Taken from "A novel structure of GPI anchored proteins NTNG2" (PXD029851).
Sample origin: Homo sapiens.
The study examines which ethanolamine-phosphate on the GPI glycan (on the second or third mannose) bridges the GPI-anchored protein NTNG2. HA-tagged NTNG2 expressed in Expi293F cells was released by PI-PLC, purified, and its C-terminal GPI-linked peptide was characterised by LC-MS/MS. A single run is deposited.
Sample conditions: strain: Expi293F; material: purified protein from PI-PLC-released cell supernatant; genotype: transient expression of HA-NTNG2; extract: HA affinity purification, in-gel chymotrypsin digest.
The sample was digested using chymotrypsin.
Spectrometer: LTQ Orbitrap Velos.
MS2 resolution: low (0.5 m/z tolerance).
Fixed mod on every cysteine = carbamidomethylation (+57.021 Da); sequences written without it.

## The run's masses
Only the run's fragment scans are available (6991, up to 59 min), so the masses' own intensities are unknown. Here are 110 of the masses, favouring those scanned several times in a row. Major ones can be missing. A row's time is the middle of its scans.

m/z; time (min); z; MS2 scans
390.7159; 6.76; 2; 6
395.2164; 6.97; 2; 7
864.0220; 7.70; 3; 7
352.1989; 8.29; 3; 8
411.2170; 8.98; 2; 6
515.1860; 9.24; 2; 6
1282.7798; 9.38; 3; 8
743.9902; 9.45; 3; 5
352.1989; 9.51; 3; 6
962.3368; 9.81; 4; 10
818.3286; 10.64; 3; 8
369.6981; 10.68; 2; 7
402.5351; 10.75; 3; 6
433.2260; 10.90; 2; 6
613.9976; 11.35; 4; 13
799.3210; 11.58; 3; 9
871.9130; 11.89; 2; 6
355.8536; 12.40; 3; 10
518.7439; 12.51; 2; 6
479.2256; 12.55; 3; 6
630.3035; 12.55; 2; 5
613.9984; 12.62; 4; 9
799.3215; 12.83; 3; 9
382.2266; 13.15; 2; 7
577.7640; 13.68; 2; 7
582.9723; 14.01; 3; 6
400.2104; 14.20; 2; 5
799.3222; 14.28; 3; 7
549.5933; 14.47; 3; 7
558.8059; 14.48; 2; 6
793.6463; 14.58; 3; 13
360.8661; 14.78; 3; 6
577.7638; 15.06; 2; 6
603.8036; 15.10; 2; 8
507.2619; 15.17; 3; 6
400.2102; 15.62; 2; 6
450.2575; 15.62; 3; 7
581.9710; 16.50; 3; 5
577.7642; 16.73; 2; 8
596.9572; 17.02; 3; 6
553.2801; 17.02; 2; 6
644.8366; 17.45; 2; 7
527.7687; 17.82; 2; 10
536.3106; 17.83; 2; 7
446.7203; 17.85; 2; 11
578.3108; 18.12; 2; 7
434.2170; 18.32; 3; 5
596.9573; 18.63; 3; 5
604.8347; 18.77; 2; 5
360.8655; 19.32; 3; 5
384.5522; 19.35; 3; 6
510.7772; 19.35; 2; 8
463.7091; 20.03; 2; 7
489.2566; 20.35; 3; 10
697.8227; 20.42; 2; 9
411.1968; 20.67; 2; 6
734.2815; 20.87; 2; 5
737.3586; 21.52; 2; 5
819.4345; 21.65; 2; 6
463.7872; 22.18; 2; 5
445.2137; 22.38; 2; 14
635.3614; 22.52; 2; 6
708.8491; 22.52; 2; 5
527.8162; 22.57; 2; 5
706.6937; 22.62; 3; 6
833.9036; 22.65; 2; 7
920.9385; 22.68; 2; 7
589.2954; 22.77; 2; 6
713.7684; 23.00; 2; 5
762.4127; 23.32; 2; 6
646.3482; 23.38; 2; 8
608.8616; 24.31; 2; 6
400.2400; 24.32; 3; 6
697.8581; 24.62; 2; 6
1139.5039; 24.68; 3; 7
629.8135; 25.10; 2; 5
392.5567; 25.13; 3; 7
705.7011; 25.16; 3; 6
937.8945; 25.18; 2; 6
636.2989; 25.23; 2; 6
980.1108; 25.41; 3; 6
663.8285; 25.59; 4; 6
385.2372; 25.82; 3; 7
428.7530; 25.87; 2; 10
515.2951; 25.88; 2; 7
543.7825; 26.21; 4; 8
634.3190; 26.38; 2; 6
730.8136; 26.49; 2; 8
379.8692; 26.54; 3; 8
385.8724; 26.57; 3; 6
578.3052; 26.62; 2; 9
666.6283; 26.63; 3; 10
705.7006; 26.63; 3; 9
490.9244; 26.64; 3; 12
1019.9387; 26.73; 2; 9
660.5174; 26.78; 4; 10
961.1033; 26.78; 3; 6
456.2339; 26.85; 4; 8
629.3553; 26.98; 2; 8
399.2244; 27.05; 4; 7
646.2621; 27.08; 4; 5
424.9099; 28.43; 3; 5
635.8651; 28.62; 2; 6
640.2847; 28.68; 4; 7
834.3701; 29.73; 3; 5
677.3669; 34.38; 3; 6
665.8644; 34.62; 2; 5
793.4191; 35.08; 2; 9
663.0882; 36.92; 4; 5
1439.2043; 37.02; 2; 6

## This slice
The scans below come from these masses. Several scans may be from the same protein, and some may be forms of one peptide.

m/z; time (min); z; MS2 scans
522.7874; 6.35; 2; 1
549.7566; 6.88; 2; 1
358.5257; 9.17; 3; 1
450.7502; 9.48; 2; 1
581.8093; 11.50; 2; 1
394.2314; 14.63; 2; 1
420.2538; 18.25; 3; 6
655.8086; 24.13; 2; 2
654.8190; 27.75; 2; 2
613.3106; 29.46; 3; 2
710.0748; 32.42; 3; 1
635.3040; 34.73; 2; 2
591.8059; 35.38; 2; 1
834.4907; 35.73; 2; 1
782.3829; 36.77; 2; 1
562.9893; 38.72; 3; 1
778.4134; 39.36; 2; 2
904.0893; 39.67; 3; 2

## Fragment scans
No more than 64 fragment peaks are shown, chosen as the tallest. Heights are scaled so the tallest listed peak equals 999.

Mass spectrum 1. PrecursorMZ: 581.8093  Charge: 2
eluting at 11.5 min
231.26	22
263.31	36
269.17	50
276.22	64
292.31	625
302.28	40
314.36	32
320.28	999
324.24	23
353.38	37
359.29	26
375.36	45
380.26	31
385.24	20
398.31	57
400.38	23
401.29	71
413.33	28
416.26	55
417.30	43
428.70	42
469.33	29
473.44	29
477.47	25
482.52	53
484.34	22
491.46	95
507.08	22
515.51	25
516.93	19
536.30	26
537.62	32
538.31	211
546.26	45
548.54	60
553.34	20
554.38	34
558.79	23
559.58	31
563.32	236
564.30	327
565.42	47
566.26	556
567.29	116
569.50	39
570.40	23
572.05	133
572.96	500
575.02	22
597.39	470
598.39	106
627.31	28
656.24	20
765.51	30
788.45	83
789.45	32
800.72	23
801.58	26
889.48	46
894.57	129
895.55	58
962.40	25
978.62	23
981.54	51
Annotation: 269.17: y2 +SY | 398.31: y3 +E | 469.33: y4 +A | 566.26: y5 +P | 484.34: b5 | 597.39: b6 +I | 765.51: b8 +PA | 894.57: b9 +E | 981.54: b10 +S | 491.46: b10^2 | 380.26: y3-H2O | 572.96: p-H2O^2 | 567.29: y5 iso1 | 598.39: b6 iso1 | 895.55: b9 iso1
Rank 1: LAKGNIPAESY
Match probability: 0.99
Protein: 26S proteasome non-ATPase regulatory subunit 8 (PSMD8, P48556)

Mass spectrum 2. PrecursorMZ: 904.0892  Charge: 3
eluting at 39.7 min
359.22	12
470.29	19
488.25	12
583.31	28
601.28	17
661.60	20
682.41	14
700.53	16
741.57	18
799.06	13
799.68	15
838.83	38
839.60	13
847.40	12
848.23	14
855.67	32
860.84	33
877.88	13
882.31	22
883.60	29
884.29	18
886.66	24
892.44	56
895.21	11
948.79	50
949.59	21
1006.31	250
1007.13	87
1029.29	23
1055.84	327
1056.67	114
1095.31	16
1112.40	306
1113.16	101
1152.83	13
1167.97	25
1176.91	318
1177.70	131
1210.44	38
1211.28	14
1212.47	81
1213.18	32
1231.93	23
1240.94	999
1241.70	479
Annotation: 855.67: y14^2 | 948.79: y16^2 +SV | 1006.31: y17^2 +D | 1055.84: y18^2 +V | 1112.40: y19^2 +L | 1176.91: y20^2 +E | 1212.47: y21^2 +A | 1240.94: y22^2 +G | 1029.29: b19^2 | 1210.44: b22^2 +SCD | 583.31: b6-H2O
Rank 1: TEGAELVDSVLDVVRKESESCDCL
Match probability: 0.99
Protein: Tubulin beta-2A chain (TUBB2A, Q13885) (or a close relative)

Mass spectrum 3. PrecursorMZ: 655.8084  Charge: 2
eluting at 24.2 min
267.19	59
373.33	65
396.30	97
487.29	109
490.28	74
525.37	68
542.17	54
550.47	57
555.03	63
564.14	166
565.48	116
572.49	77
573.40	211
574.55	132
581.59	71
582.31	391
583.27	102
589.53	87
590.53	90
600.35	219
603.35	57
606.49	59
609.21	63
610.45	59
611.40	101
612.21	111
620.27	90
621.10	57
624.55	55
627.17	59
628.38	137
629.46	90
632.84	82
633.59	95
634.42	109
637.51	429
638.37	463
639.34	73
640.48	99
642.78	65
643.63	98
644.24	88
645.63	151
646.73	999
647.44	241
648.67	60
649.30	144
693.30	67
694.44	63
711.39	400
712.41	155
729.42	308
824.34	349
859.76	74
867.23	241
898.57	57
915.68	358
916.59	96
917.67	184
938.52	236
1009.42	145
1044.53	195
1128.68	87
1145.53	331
Annotation: 267.19: y2 +TF | 396.30: y3 +E | 525.37: y4 +E | 582.31: y5 +G | 711.39: y6 +E | 824.34: y7 +L | 938.52: y8 +N | 1009.42: y9 +A | 373.33: b4 | 487.29: b5 +N | 600.35: b6 +L | 729.42: b7 +E | 915.68: b9 +GE | 1044.53: b10 +E | 1145.53: b11 +T | 693.30: y6-H2O | 898.57: b9-NH3 | 1128.68: b11-NH3 | 646.73: p-H2O^2 | 583.27: y5 iso1 | 916.59: b9 iso1
Rank 1: STLANLEGEETF
Match probability: 0.99
Protein: T-complex protein 1 subunit alpha (TCP1, P17987)

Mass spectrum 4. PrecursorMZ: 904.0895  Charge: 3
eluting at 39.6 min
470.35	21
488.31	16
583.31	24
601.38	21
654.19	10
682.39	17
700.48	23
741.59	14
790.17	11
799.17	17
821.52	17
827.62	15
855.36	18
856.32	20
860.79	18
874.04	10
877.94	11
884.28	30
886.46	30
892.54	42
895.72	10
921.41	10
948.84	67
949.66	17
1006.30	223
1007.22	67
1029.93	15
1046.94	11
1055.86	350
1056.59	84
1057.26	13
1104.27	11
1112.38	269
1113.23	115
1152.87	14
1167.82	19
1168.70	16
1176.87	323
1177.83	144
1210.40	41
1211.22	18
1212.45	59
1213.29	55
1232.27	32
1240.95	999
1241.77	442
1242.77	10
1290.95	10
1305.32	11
The same precursor as scan 2 and at about the same time. The peaks in common include scan 2's b22^2, y16^2, y17^2, y18^2, y19^2, y20^2, y21^2 and y22^2.
Annotation: 948.84: y16^2 | 1006.30: y17^2 +D | 1055.86: y18^2 +V | 1112.38: y19^2 +L | 1176.87: y20^2 +E | 1212.45: y21^2 +A | 1240.95: y22^2 +G | 601.38: b6 | 700.48: b7 +V | 1210.40: b22^2 | 470.35: b5-H2O | 583.31: b6-H2O | 884.28: b9-H2O
Rank 1: TEGAELVDSVLDVVRKESESCDCL
Match probability: 0.99
Protein: Tubulin beta-2A chain (TUBB2A, Q13885) (or a close relative)

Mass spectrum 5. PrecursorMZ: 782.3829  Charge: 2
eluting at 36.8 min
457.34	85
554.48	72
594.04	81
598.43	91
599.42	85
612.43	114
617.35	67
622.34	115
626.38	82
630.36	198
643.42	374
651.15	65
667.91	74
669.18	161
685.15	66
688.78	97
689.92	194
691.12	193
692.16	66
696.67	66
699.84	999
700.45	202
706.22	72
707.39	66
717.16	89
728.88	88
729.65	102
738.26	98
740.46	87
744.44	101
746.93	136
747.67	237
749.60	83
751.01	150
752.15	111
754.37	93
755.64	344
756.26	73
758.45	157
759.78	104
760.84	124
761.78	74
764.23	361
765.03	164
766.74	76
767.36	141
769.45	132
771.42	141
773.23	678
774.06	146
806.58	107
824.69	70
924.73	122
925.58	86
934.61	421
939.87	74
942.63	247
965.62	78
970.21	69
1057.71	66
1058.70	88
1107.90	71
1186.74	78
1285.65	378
Annotation: 622.34: y5 | 806.58: y7 +AL | 934.61: y8 +Q | 630.36: b6 | 758.45: b7 +Q | 942.63: b9 +AL | 1057.71: b10 +D | 1186.74: b11 +E | 1285.65: b12 +V | 612.43: b6-H2O | 740.46: b7-H2O | 773.23: p-H2O^2
Rank 1: NSEEGIQALDEVIF
Match probability: 0.90
Protein: Asparagine synthetase [glutamine-hydrolyzing] (ASNS, P08243)

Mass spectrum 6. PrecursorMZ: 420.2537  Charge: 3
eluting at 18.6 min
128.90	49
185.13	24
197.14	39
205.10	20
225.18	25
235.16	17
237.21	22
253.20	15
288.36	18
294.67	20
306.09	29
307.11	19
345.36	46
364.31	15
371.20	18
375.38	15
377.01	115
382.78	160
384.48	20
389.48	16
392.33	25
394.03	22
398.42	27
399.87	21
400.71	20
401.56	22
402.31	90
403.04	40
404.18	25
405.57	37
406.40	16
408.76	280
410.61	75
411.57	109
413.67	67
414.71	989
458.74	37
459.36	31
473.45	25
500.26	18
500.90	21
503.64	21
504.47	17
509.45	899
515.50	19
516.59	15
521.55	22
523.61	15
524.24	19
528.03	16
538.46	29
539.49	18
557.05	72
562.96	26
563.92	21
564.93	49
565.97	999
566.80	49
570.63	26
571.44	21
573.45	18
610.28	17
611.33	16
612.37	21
Annotation: none
Rank 1: unknown

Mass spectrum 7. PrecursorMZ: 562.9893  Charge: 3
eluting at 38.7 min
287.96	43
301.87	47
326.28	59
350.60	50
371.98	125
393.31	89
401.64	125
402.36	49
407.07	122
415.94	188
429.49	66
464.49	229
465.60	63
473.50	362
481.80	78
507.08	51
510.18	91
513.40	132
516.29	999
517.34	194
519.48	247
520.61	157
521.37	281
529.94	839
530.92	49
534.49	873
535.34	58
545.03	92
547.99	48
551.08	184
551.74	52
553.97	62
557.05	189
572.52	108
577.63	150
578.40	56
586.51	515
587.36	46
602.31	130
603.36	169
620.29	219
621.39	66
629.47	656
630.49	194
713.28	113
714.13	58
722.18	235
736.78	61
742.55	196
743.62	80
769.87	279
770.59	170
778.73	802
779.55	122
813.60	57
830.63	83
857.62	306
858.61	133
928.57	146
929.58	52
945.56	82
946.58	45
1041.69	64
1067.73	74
Annotation: 516.29: y4 | 629.47: y5 +L | 742.55: y6 +L | 371.98: y6^2 | 857.62: y7 +D | 429.49: y7^2 | 1067.73: y9 +PI | 534.49: y9^2 | 736.78: y13^2 | 620.29: b6 | 830.63: b8 +PI | 415.94: b8^2 | 945.56: b9 +D | 473.50: b9^2 | 529.94: b10^2 +L | 586.51: b11^2 +L | 722.18: b13^2 +DR | 778.73: b14^2 +L | 519.48: b14^3 | 602.31: b6-H2O | 603.36: b6-NH3 | 464.49: b9-H2O^2 | 557.05: p-H2O^3 | 517.34: y4 iso1 | 621.39: b6 iso1 | 630.49: y5 iso1 | 743.62: y6 iso1 | 858.61: y7 iso1 | 946.58: b9 iso1
Rank 1: QSPHGIPIDLLDRLL
Match probability: 0.99
Protein: RuvB-like 2 (RUVBL2, Q9Y230)

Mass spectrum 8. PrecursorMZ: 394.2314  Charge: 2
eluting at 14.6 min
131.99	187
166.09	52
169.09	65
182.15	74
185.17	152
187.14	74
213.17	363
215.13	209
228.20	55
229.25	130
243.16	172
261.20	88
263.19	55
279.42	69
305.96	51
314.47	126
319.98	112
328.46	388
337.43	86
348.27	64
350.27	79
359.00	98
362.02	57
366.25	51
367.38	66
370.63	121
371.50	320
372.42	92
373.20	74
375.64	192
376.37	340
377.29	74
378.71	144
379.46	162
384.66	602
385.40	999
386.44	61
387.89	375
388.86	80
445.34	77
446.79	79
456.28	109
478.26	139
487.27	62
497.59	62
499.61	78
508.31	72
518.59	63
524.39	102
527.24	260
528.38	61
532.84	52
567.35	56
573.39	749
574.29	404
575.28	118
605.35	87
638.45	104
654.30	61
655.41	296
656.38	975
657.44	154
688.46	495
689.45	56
Annotation: 131.99: y1 +L | 261.20: y2 +E | 445.34: y4 +AL | 573.39: y5 +K | 688.46: y6 +D | 215.13: b2 +VD | 527.24: b5 +KAL | 656.38: b6 +E | 243.16: y2-H2O | 638.45: b6-H2O | 187.14: a2 | 385.40: p-H2O^2 | 528.38: b5 iso1 | 657.44: b6 iso1 | 689.45: y6 iso1
Rank 1: VDKALEL
Match probability: 0.40
Competing matches: VDLKAEL (prob. 0.30); VDKLAEL (prob. 0.10)
Another sequence also explains some of the peaks.

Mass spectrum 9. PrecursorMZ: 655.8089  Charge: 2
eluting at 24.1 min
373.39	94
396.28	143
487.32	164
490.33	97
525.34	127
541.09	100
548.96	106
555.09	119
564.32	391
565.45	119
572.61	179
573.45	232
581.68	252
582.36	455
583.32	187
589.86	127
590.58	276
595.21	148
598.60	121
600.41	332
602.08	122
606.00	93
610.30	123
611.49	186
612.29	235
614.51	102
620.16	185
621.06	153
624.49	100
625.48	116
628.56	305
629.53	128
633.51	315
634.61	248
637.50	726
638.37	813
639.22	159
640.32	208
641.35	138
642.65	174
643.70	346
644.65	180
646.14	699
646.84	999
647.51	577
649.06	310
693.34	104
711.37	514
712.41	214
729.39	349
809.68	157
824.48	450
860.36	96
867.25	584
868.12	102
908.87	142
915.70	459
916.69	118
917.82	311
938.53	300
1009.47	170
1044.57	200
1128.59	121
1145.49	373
Same precursor as scan 3 and at about the same time. The peaks in common include scan 3's b11, y3, y4, y5, y6, y7, y8 and y9.
Annotation: 396.28: y3 +ETF | 525.34: y4 +E | 582.36: y5 +G | 711.37: y6 +E | 824.48: y7 +L | 938.53: y8 +N | 1009.47: y9 +A | 373.39: b4 | 487.32: b5 +N | 600.41: b6 +L | 729.39: b7 +E | 1044.57: b10 +GEE | 1145.49: b11 +T | 693.34: y6-H2O | 1128.59: b11-NH3 | 646.84: p-H2O^2 | 583.32: y5 iso1
Rank 1: STLANLEGEETF
Match probability: 0.99
Protein: T-complex protein 1 subunit alpha (TCP1, P17987)

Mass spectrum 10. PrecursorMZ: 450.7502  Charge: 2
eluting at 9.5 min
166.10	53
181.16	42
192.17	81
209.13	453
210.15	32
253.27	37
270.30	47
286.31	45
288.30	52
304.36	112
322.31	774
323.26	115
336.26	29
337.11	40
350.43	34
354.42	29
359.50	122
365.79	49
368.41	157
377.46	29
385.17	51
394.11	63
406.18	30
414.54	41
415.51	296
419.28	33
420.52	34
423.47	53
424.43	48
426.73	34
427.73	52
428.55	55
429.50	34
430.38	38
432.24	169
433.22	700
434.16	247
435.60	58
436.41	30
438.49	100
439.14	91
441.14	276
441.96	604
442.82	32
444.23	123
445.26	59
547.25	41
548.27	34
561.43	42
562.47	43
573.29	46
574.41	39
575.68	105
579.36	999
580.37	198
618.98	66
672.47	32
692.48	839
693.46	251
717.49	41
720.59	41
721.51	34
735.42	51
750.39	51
Annotation: 166.10: y1 +F | 579.36: y5 | 692.48: y6 +L | 415.51: y7^2 +H | 209.13: b2 +AH | 322.31: b3 +L | 419.28: b4 +P | 547.25: b5 +K | 735.42: b7 +ST | 368.41: b7^2 | 336.26: y3-H2O | 561.43: y5-H2O | 304.36: b3-H2O | 717.49: b7-H2O | 181.16: a2 | 441.96: p-H2O^2 | 580.37: y5 iso1 | 693.46: y6 iso1
Rank 1: AHLPKSTF
Match probability: 0.99
Protein: Elongation factor 1-gamma (EEF1G, P26641)

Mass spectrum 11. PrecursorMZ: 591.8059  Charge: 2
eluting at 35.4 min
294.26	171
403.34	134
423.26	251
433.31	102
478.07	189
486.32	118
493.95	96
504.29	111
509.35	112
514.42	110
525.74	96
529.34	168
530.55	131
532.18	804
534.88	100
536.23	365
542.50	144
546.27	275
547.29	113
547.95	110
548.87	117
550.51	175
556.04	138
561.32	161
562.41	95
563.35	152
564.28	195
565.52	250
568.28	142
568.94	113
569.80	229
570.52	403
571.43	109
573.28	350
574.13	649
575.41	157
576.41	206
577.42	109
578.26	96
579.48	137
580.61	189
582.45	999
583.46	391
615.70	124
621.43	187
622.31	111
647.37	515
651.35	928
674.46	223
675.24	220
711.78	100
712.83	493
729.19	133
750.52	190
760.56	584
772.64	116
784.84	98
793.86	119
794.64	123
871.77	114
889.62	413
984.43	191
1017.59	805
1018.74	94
Annotation: 294.26: y2 +QF | 423.26: y3 +E | 536.23: y4 +L | 651.35: y5 +D | 750.52: y6 +V | 984.43: y8 +SF | 433.31: b4 | 532.18: b5 +V | 647.37: b6 +D | 760.56: b7 +L | 889.62: b8 +E | 1017.59: b9 +Q | 514.42: b5-H2O | 582.45: p-H2O^2 | 1018.74: b9 iso1
Rank 1: VVSFVDLEQF
Match probability: 0.99
Protein: DNA replication licensing factor MCM6 (MCM6, Q14566)

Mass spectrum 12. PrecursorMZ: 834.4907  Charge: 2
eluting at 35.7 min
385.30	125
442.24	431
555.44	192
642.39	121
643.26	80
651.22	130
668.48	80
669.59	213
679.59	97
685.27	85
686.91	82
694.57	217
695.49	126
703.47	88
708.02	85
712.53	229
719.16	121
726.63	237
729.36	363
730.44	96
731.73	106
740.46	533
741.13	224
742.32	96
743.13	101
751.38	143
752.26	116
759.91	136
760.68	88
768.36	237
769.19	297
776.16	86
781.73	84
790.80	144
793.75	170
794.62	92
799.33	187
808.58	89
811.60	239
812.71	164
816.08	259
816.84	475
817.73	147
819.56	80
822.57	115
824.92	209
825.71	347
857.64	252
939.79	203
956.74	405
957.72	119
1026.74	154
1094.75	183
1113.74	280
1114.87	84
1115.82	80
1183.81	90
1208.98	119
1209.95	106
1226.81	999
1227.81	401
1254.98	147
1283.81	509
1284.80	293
Annotation: 385.30: y4 | 442.24: y5 +G | 555.44: y6 +L | 642.39: y7 +S | 729.36: y8 +S | 857.64: y9 +K | 956.74: y10 +V | 1183.81: y12 +NI | 1254.98: y13 +A | 712.53: b8 | 811.60: b9 +V | 1026.74: b11 +KS | 1113.74: b12 +S | 1226.81: b13 +L | 1283.81: b14 +G | 740.46: b16^2 +PV | 694.57: b8-H2O | 825.71: p-H2O^2 | 730.44: y8 iso1 | 957.72: y10 iso1 | 1114.87: b12 iso1 | 1227.81: b13 iso1 | 1284.80: b14 iso1
Rank 1: AAASIANIVKSSLGPVGL
Match probability: 0.99
Protein: T-complex protein 1 subunit alpha (TCP1, P17987)

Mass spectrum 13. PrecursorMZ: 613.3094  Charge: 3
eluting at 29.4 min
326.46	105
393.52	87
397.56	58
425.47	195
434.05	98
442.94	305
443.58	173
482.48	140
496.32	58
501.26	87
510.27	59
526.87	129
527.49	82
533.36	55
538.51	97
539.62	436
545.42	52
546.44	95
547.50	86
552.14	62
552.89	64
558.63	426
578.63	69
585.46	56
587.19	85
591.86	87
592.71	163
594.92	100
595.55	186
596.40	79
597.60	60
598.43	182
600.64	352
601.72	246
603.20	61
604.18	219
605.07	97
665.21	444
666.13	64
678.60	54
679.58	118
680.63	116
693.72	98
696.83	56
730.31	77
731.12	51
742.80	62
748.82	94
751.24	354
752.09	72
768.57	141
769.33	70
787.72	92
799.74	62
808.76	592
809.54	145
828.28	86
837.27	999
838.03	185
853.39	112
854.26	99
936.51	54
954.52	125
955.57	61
Annotation: 510.27: y5 | 954.52: y9 | 393.52: b7^2 | 442.94: b8^2 +V | 526.87: b10^2 +PA | 600.64: b11^2 +F | 665.21: b12^2 +E | 693.72: b13^2 +G | 751.24: b14^2 +D | 808.76: b15^2 +D | 539.62: b15^3 | 837.27: b16^2 +G | 558.63: b16^3 | 482.48: b9-H2O^2 | 501.26: b14^3 or a4 | 955.57: y9 iso1
Rank 1: RKFPAGKVPAFEGDDGF
Match probability: 0.99
Protein: Elongation factor 1-gamma (EEF1G, P26641)

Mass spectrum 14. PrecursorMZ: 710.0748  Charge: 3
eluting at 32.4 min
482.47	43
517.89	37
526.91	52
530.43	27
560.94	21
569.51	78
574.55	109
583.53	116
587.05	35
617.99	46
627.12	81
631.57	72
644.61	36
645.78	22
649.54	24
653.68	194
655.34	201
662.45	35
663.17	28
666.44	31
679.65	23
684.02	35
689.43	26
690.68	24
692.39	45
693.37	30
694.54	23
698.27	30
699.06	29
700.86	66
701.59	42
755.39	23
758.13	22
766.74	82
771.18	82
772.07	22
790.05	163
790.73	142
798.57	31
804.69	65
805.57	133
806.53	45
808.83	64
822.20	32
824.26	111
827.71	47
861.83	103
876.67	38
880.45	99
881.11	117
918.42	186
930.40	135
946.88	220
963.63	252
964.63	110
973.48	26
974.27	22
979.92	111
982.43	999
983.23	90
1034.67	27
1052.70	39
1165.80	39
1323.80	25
Annotation: 805.57: y8 | 876.67: y9 +A | 963.63: y10 +S | 766.74: y15^2 | 824.26: y16^2 +D | 880.45: y17^2 +I | 930.40: y18^2 +V | 979.92: y19^2 +V | 1052.70: b10 | 526.91: b10^2 | 1165.80: b11 +I | 583.53: b11^2 | 627.12: b12^2 +S | 1323.80: b13 +A | 662.45: b13^2 | 804.69: b16^2 +GKV | 861.83: b17^2 +N | 918.42: b18^2 +L | 946.88: b19^2 +G | 982.43: b20^2 +A | 655.34: b20^3 | 574.55: b11-H2O^2 | 653.68: y19^3 or b13-H2O^2 | 806.53: y8 iso1 | 964.63: y10 iso1
Rank 1: VAVVIDPTRTISAGKVNLGAF
Match probability: 0.99
Protein: COP9 signalosome complex subunit 5 (COPS5, Q92905)

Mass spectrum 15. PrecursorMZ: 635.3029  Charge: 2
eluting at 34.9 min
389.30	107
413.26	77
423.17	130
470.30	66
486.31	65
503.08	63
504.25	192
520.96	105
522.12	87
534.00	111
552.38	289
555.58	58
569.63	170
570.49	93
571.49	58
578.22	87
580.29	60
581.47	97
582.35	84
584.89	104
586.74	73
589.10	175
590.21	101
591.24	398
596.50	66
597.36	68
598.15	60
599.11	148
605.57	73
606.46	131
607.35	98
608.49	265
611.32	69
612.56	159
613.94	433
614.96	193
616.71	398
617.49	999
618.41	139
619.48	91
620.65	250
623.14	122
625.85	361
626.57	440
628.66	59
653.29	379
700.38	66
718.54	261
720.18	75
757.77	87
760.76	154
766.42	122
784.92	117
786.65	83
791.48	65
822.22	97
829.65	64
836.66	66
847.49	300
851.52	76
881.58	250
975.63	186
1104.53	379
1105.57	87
Annotation: 423.17: y3 +QEF | 552.38: y4 +E | 653.29: y5 +T | 766.42: y6 +L | 881.58: y7 +D | 389.30: b4 | 504.25: b5 +D | 617.49: b6 +L | 718.54: b7 +T | 847.49: b8 +E | 975.63: b9 +Q | 1104.53: b10 +E | 486.31: b5-H2O | 700.38: b7-H2O | 829.65: b8-H2O | 626.57: p-H2O^2 | 618.41: b6 iso1 | 1105.57: b10 iso1
Rank 1: AGFLDLTEQEF
Match probability: 0.99
Protein: Eukaryotic translation initiation factor 3 subunit L (EIF3L, Q9Y262)

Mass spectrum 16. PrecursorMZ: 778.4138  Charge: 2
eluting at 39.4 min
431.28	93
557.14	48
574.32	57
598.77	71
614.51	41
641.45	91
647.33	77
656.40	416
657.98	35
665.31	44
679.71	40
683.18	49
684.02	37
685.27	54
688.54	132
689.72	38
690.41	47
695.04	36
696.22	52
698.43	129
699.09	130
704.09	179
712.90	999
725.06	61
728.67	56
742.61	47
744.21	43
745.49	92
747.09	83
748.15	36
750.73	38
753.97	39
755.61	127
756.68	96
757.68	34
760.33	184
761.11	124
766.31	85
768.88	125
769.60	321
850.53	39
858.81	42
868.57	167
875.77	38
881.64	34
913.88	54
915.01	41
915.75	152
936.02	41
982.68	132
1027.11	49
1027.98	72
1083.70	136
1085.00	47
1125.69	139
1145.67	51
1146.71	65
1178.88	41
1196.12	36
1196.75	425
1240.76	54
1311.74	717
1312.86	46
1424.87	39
Annotation: 574.32: y5 | 688.54: y6 +N | 915.75: y9 +GGL | 1125.69: y11 +PL | 1240.76: y12 +D | 431.28: b4 | 641.45: b6 +PL | 698.43: b7 +G | 755.61: b8 +G | 868.57: b9 +L | 982.68: b10 +N | 1083.70: b11 +T | 1196.75: b12 +I | 1311.74: b13 +D | 1424.87: b14 +I | 850.53: b9-H2O | 1178.88: b12-H2O | 769.60: p-H2O^2 | 689.72: y6 iso1 | 1312.86: b13 iso1
Rank 1: ESVDPLGGLNTIDIL
Match probability: 0.99
Protein: Dynamin-1-like protein (DNM1L, O00429)

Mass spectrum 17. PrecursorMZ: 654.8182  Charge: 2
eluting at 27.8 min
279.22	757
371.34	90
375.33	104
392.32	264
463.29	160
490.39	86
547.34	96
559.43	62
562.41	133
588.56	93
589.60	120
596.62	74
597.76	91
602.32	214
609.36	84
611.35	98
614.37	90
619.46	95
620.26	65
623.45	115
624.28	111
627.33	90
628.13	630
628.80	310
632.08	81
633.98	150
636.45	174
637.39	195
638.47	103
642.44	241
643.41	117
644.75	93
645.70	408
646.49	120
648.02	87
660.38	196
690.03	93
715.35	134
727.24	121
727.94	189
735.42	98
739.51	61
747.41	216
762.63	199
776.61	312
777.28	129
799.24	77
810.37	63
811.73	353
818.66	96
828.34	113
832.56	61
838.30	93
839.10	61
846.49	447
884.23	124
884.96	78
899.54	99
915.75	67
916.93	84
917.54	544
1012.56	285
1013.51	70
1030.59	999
Annotation: 279.22: y2 +PY | 392.32: y3 +L | 463.29: y4 +A | 562.41: y5 +V | 762.63: y7 +LS | 547.34: b5 | 660.38: b6 +L | 747.41: b7 +S | 846.49: b8 +V | 917.54: b9 +A | 1030.59: b10 +L | 642.44: b6-H2O | 899.54: b9-H2O | 1012.56: b10-H2O | 645.70: p-H2O^2 | 643.41: b6-H2O iso1
Rank 1: SNEDTLSVALPY
Match probability: 0.99
Protein: Elongation factor 1-gamma (EEF1G, P26641)

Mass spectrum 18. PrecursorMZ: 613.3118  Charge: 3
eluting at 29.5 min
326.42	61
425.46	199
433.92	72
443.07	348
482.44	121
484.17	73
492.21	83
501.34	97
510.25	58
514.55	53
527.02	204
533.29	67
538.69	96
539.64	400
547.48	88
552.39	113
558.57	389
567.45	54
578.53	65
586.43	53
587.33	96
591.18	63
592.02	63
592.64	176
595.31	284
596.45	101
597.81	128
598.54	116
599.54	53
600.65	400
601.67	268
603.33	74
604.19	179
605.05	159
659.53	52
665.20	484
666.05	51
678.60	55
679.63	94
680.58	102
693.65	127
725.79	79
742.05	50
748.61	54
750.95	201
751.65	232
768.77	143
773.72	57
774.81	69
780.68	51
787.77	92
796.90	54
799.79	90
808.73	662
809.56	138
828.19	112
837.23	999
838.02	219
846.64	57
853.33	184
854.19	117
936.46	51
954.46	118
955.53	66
The same precursor as scan 13 and at about the same time. The peaks in common include scan 13's b13^2, b14^2, b15^2, b15^3, b16^2, b16^3, y5 and y9.
Annotation: 510.25: y5 | 954.46: y9 | 443.07: b8^2 | 527.02: b10^2 +PA | 600.65: b11^2 +F | 665.20: b12^2 +E | 693.65: b13^2 +G | 750.95: b14^2 +D | 808.73: b15^2 +D | 539.64: b15^3 | 837.23: b16^2 +G | 558.57: b16^3 | 492.21: y5-H2O | 482.44: b9-H2O^2 | 501.34: a4 or b14^3 | 955.53: y9 iso1
Rank 1: RKFPAGKVPAFEGDDGF
Match probability: 0.99
Protein: Elongation factor 1-gamma (EEF1G, P26641)

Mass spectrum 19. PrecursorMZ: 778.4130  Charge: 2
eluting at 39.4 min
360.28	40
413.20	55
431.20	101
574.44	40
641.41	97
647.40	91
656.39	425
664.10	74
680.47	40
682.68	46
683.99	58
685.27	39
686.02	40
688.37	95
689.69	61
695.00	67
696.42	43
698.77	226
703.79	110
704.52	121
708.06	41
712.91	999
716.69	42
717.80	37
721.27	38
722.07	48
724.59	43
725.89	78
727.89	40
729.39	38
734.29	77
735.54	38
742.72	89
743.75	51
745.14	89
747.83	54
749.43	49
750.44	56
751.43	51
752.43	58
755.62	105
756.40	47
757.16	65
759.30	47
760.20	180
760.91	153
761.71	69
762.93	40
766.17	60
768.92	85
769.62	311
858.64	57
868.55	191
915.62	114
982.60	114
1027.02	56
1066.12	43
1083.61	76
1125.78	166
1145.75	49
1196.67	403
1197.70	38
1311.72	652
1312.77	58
The same precursor as scan 16 and at about the same time. Shared peaks include scan 16's b10, b11, b12, b13, y5, y6, y9 and y11.
Annotation: 360.28: y3 +DIL | 574.44: y5 +TI | 688.37: y6 +N | 858.64: y8 +GL | 915.62: y9 +G | 1125.78: y11 +PL | 431.20: b4 | 641.41: b6 +PL | 755.62: b8 +GG | 868.55: b9 +L | 982.60: b10 +N | 1083.61: b11 +T | 1196.67: b12 +I | 1311.72: b13 +D | 413.20: b4-H2O | 680.47: b7-H2O | 769.62: p-H2O^2 | 1197.70: b12 iso1 | 1312.77: b13 iso1
Rank 1: ESVDPLGGLNTIDIL
Match probability: 0.99
Protein: Dynamin-1-like protein (DNM1L, O00429)

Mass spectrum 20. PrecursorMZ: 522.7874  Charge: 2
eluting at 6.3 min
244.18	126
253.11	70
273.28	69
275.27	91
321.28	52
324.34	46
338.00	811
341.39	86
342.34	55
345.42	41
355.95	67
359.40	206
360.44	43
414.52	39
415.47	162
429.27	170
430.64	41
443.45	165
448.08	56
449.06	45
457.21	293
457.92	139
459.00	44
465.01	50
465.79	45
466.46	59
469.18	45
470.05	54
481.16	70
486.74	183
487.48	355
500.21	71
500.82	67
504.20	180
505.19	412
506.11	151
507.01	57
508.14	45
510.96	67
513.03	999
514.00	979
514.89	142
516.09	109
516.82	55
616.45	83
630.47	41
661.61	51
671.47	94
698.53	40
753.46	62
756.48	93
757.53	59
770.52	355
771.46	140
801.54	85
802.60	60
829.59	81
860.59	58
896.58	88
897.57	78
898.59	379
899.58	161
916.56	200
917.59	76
Annotation: 275.27: y2 +KQ | 487.48: y4 +LV | 244.18: y4^2 | 616.45: y5 +E | 916.56: y8 +NAD | 429.27: b4 | 671.47: b6 +EL | 770.52: b7 +V | 898.59: b8 +K | 753.46: b7-NH3 | 771.46: b7 iso1 | 917.59: y8 iso1
Rank 1: KNADELVKQ
Match probability: 0.99
Protein: T-complex protein 1 subunit alpha (TCP1, P17987)

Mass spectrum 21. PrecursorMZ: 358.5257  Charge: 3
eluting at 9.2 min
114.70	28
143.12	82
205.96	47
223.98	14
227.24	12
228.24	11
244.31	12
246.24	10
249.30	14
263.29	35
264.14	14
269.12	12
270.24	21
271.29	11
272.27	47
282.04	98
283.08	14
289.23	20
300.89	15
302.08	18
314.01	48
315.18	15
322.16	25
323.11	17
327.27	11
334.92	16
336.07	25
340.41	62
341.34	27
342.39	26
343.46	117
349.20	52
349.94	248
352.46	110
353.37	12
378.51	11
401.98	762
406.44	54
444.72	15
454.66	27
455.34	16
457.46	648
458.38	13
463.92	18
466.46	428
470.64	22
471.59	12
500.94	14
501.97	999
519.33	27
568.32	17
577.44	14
Annotation: 263.29: y2 +PF | 401.98: y7^2 | 466.46: y8^2 +E | 501.97: y9^2 +A | 143.12: b2 +AA | 272.27: b3 +E | 406.44: b8^2 | 457.46: y8-H2O^2
Rank 1: AAEPKAKDPF
Match probability: 0.99
Protein: Elongation factor 1-gamma (EEF1G, P26641)

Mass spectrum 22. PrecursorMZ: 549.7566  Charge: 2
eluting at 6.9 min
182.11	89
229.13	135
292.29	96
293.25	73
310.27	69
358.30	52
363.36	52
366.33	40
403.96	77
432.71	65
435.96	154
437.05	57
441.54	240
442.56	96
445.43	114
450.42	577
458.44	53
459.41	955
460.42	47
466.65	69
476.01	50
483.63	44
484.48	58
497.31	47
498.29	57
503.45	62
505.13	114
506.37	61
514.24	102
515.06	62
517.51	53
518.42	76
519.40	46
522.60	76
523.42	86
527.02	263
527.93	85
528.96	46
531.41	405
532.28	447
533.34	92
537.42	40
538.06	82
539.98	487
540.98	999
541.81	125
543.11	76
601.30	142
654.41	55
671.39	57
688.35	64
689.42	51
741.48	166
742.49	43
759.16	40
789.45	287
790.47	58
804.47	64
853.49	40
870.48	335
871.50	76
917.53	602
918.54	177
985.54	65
Annotation: 182.11: y1 +Y | 310.27: y2 +Q | 498.29: y4 +ST | 654.41: y5 +R | 741.48: y6 +S | 870.48: y7 +E | 435.96: y7^2 | 985.54: y8 +D | 229.13: b2 +LD | 358.30: b3 +E | 445.43: b4 +S | 601.30: b5 +R | 688.35: b6 +S | 789.45: b7 +T | 917.53: b8 +Q | 459.41: b8^2 | 292.29: y2-H2O | 853.49: y7-NH3 | 671.39: b6-NH3 | 540.98: p-H2O^2 | 742.49: y6 iso1 | 790.47: b7 iso1 | 871.50: y7 iso1 | 918.54: b8 iso1
Rank 1: LDESRSTQY
Match probability: 0.99
Protein: RuvB-like 2 (RUVBL2, Q9Y230)

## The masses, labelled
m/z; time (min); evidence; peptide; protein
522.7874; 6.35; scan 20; KNADELVKQ; TCP1
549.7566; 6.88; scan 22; LDESRSTQY; RUVBL2
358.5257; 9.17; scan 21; AAEPKAKDPF; EEF1G
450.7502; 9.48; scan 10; AHLPKSTF; EEF1G
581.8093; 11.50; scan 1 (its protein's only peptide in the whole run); LAKGNIPAESY; PSMD8 (rests on one peptide)
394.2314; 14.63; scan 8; VDKALEL (only a guess); -
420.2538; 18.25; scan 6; unknown; -
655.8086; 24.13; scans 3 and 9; STLANLEGEETF; TCP1
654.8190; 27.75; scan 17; SNEDTLSVALPY; EEF1G
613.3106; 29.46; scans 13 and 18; RKFPAGKVPAFEGDDGF; EEF1G
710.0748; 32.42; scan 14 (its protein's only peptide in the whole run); VAVVIDPTRTISAGKVNLGAF; COPS5 (rests on one peptide)
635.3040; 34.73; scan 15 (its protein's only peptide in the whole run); AGFLDLTEQEF; EIF3L (rests on one peptide)
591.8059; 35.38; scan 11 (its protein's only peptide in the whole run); VVSFVDLEQF; MCM6 (rests on one peptide)
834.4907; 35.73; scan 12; AAASIANIVKSSLGPVGL; TCP1
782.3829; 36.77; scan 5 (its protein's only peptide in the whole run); NSEEGIQALDEVIF; ASNS (rests on one peptide)
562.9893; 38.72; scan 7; QSPHGIPIDLLDRLL; RUVBL2
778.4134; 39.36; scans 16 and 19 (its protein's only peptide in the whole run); ESVDPLGGLNTIDIL; DNM1L (rests on one peptide)
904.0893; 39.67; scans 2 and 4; TEGAELVDSVLDVVRKESESCDCL; TUBB2A (or a close relative)

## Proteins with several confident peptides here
- Scans 3, 9, 12 and 20: 3 peptides of T-complex protein 1 subunit alpha (TCP1, P17987). These scans cover residues 24-41, 102-110 and 329-340 of its 556 residues.
- Scans 7 and 22: 2 peptides of RuvB-like 2 (RUVBL2, Q9Y230). These scans cover residues 341-355 and 434-442 of its 463 residues.
- Scans 10, 13, 17, 18 and 21: 4 peptides of Elongation factor 1-gamma (EEF1G, P26641). These scans cover residues 51-67, 271-288 and 298-309 of its 437 residues.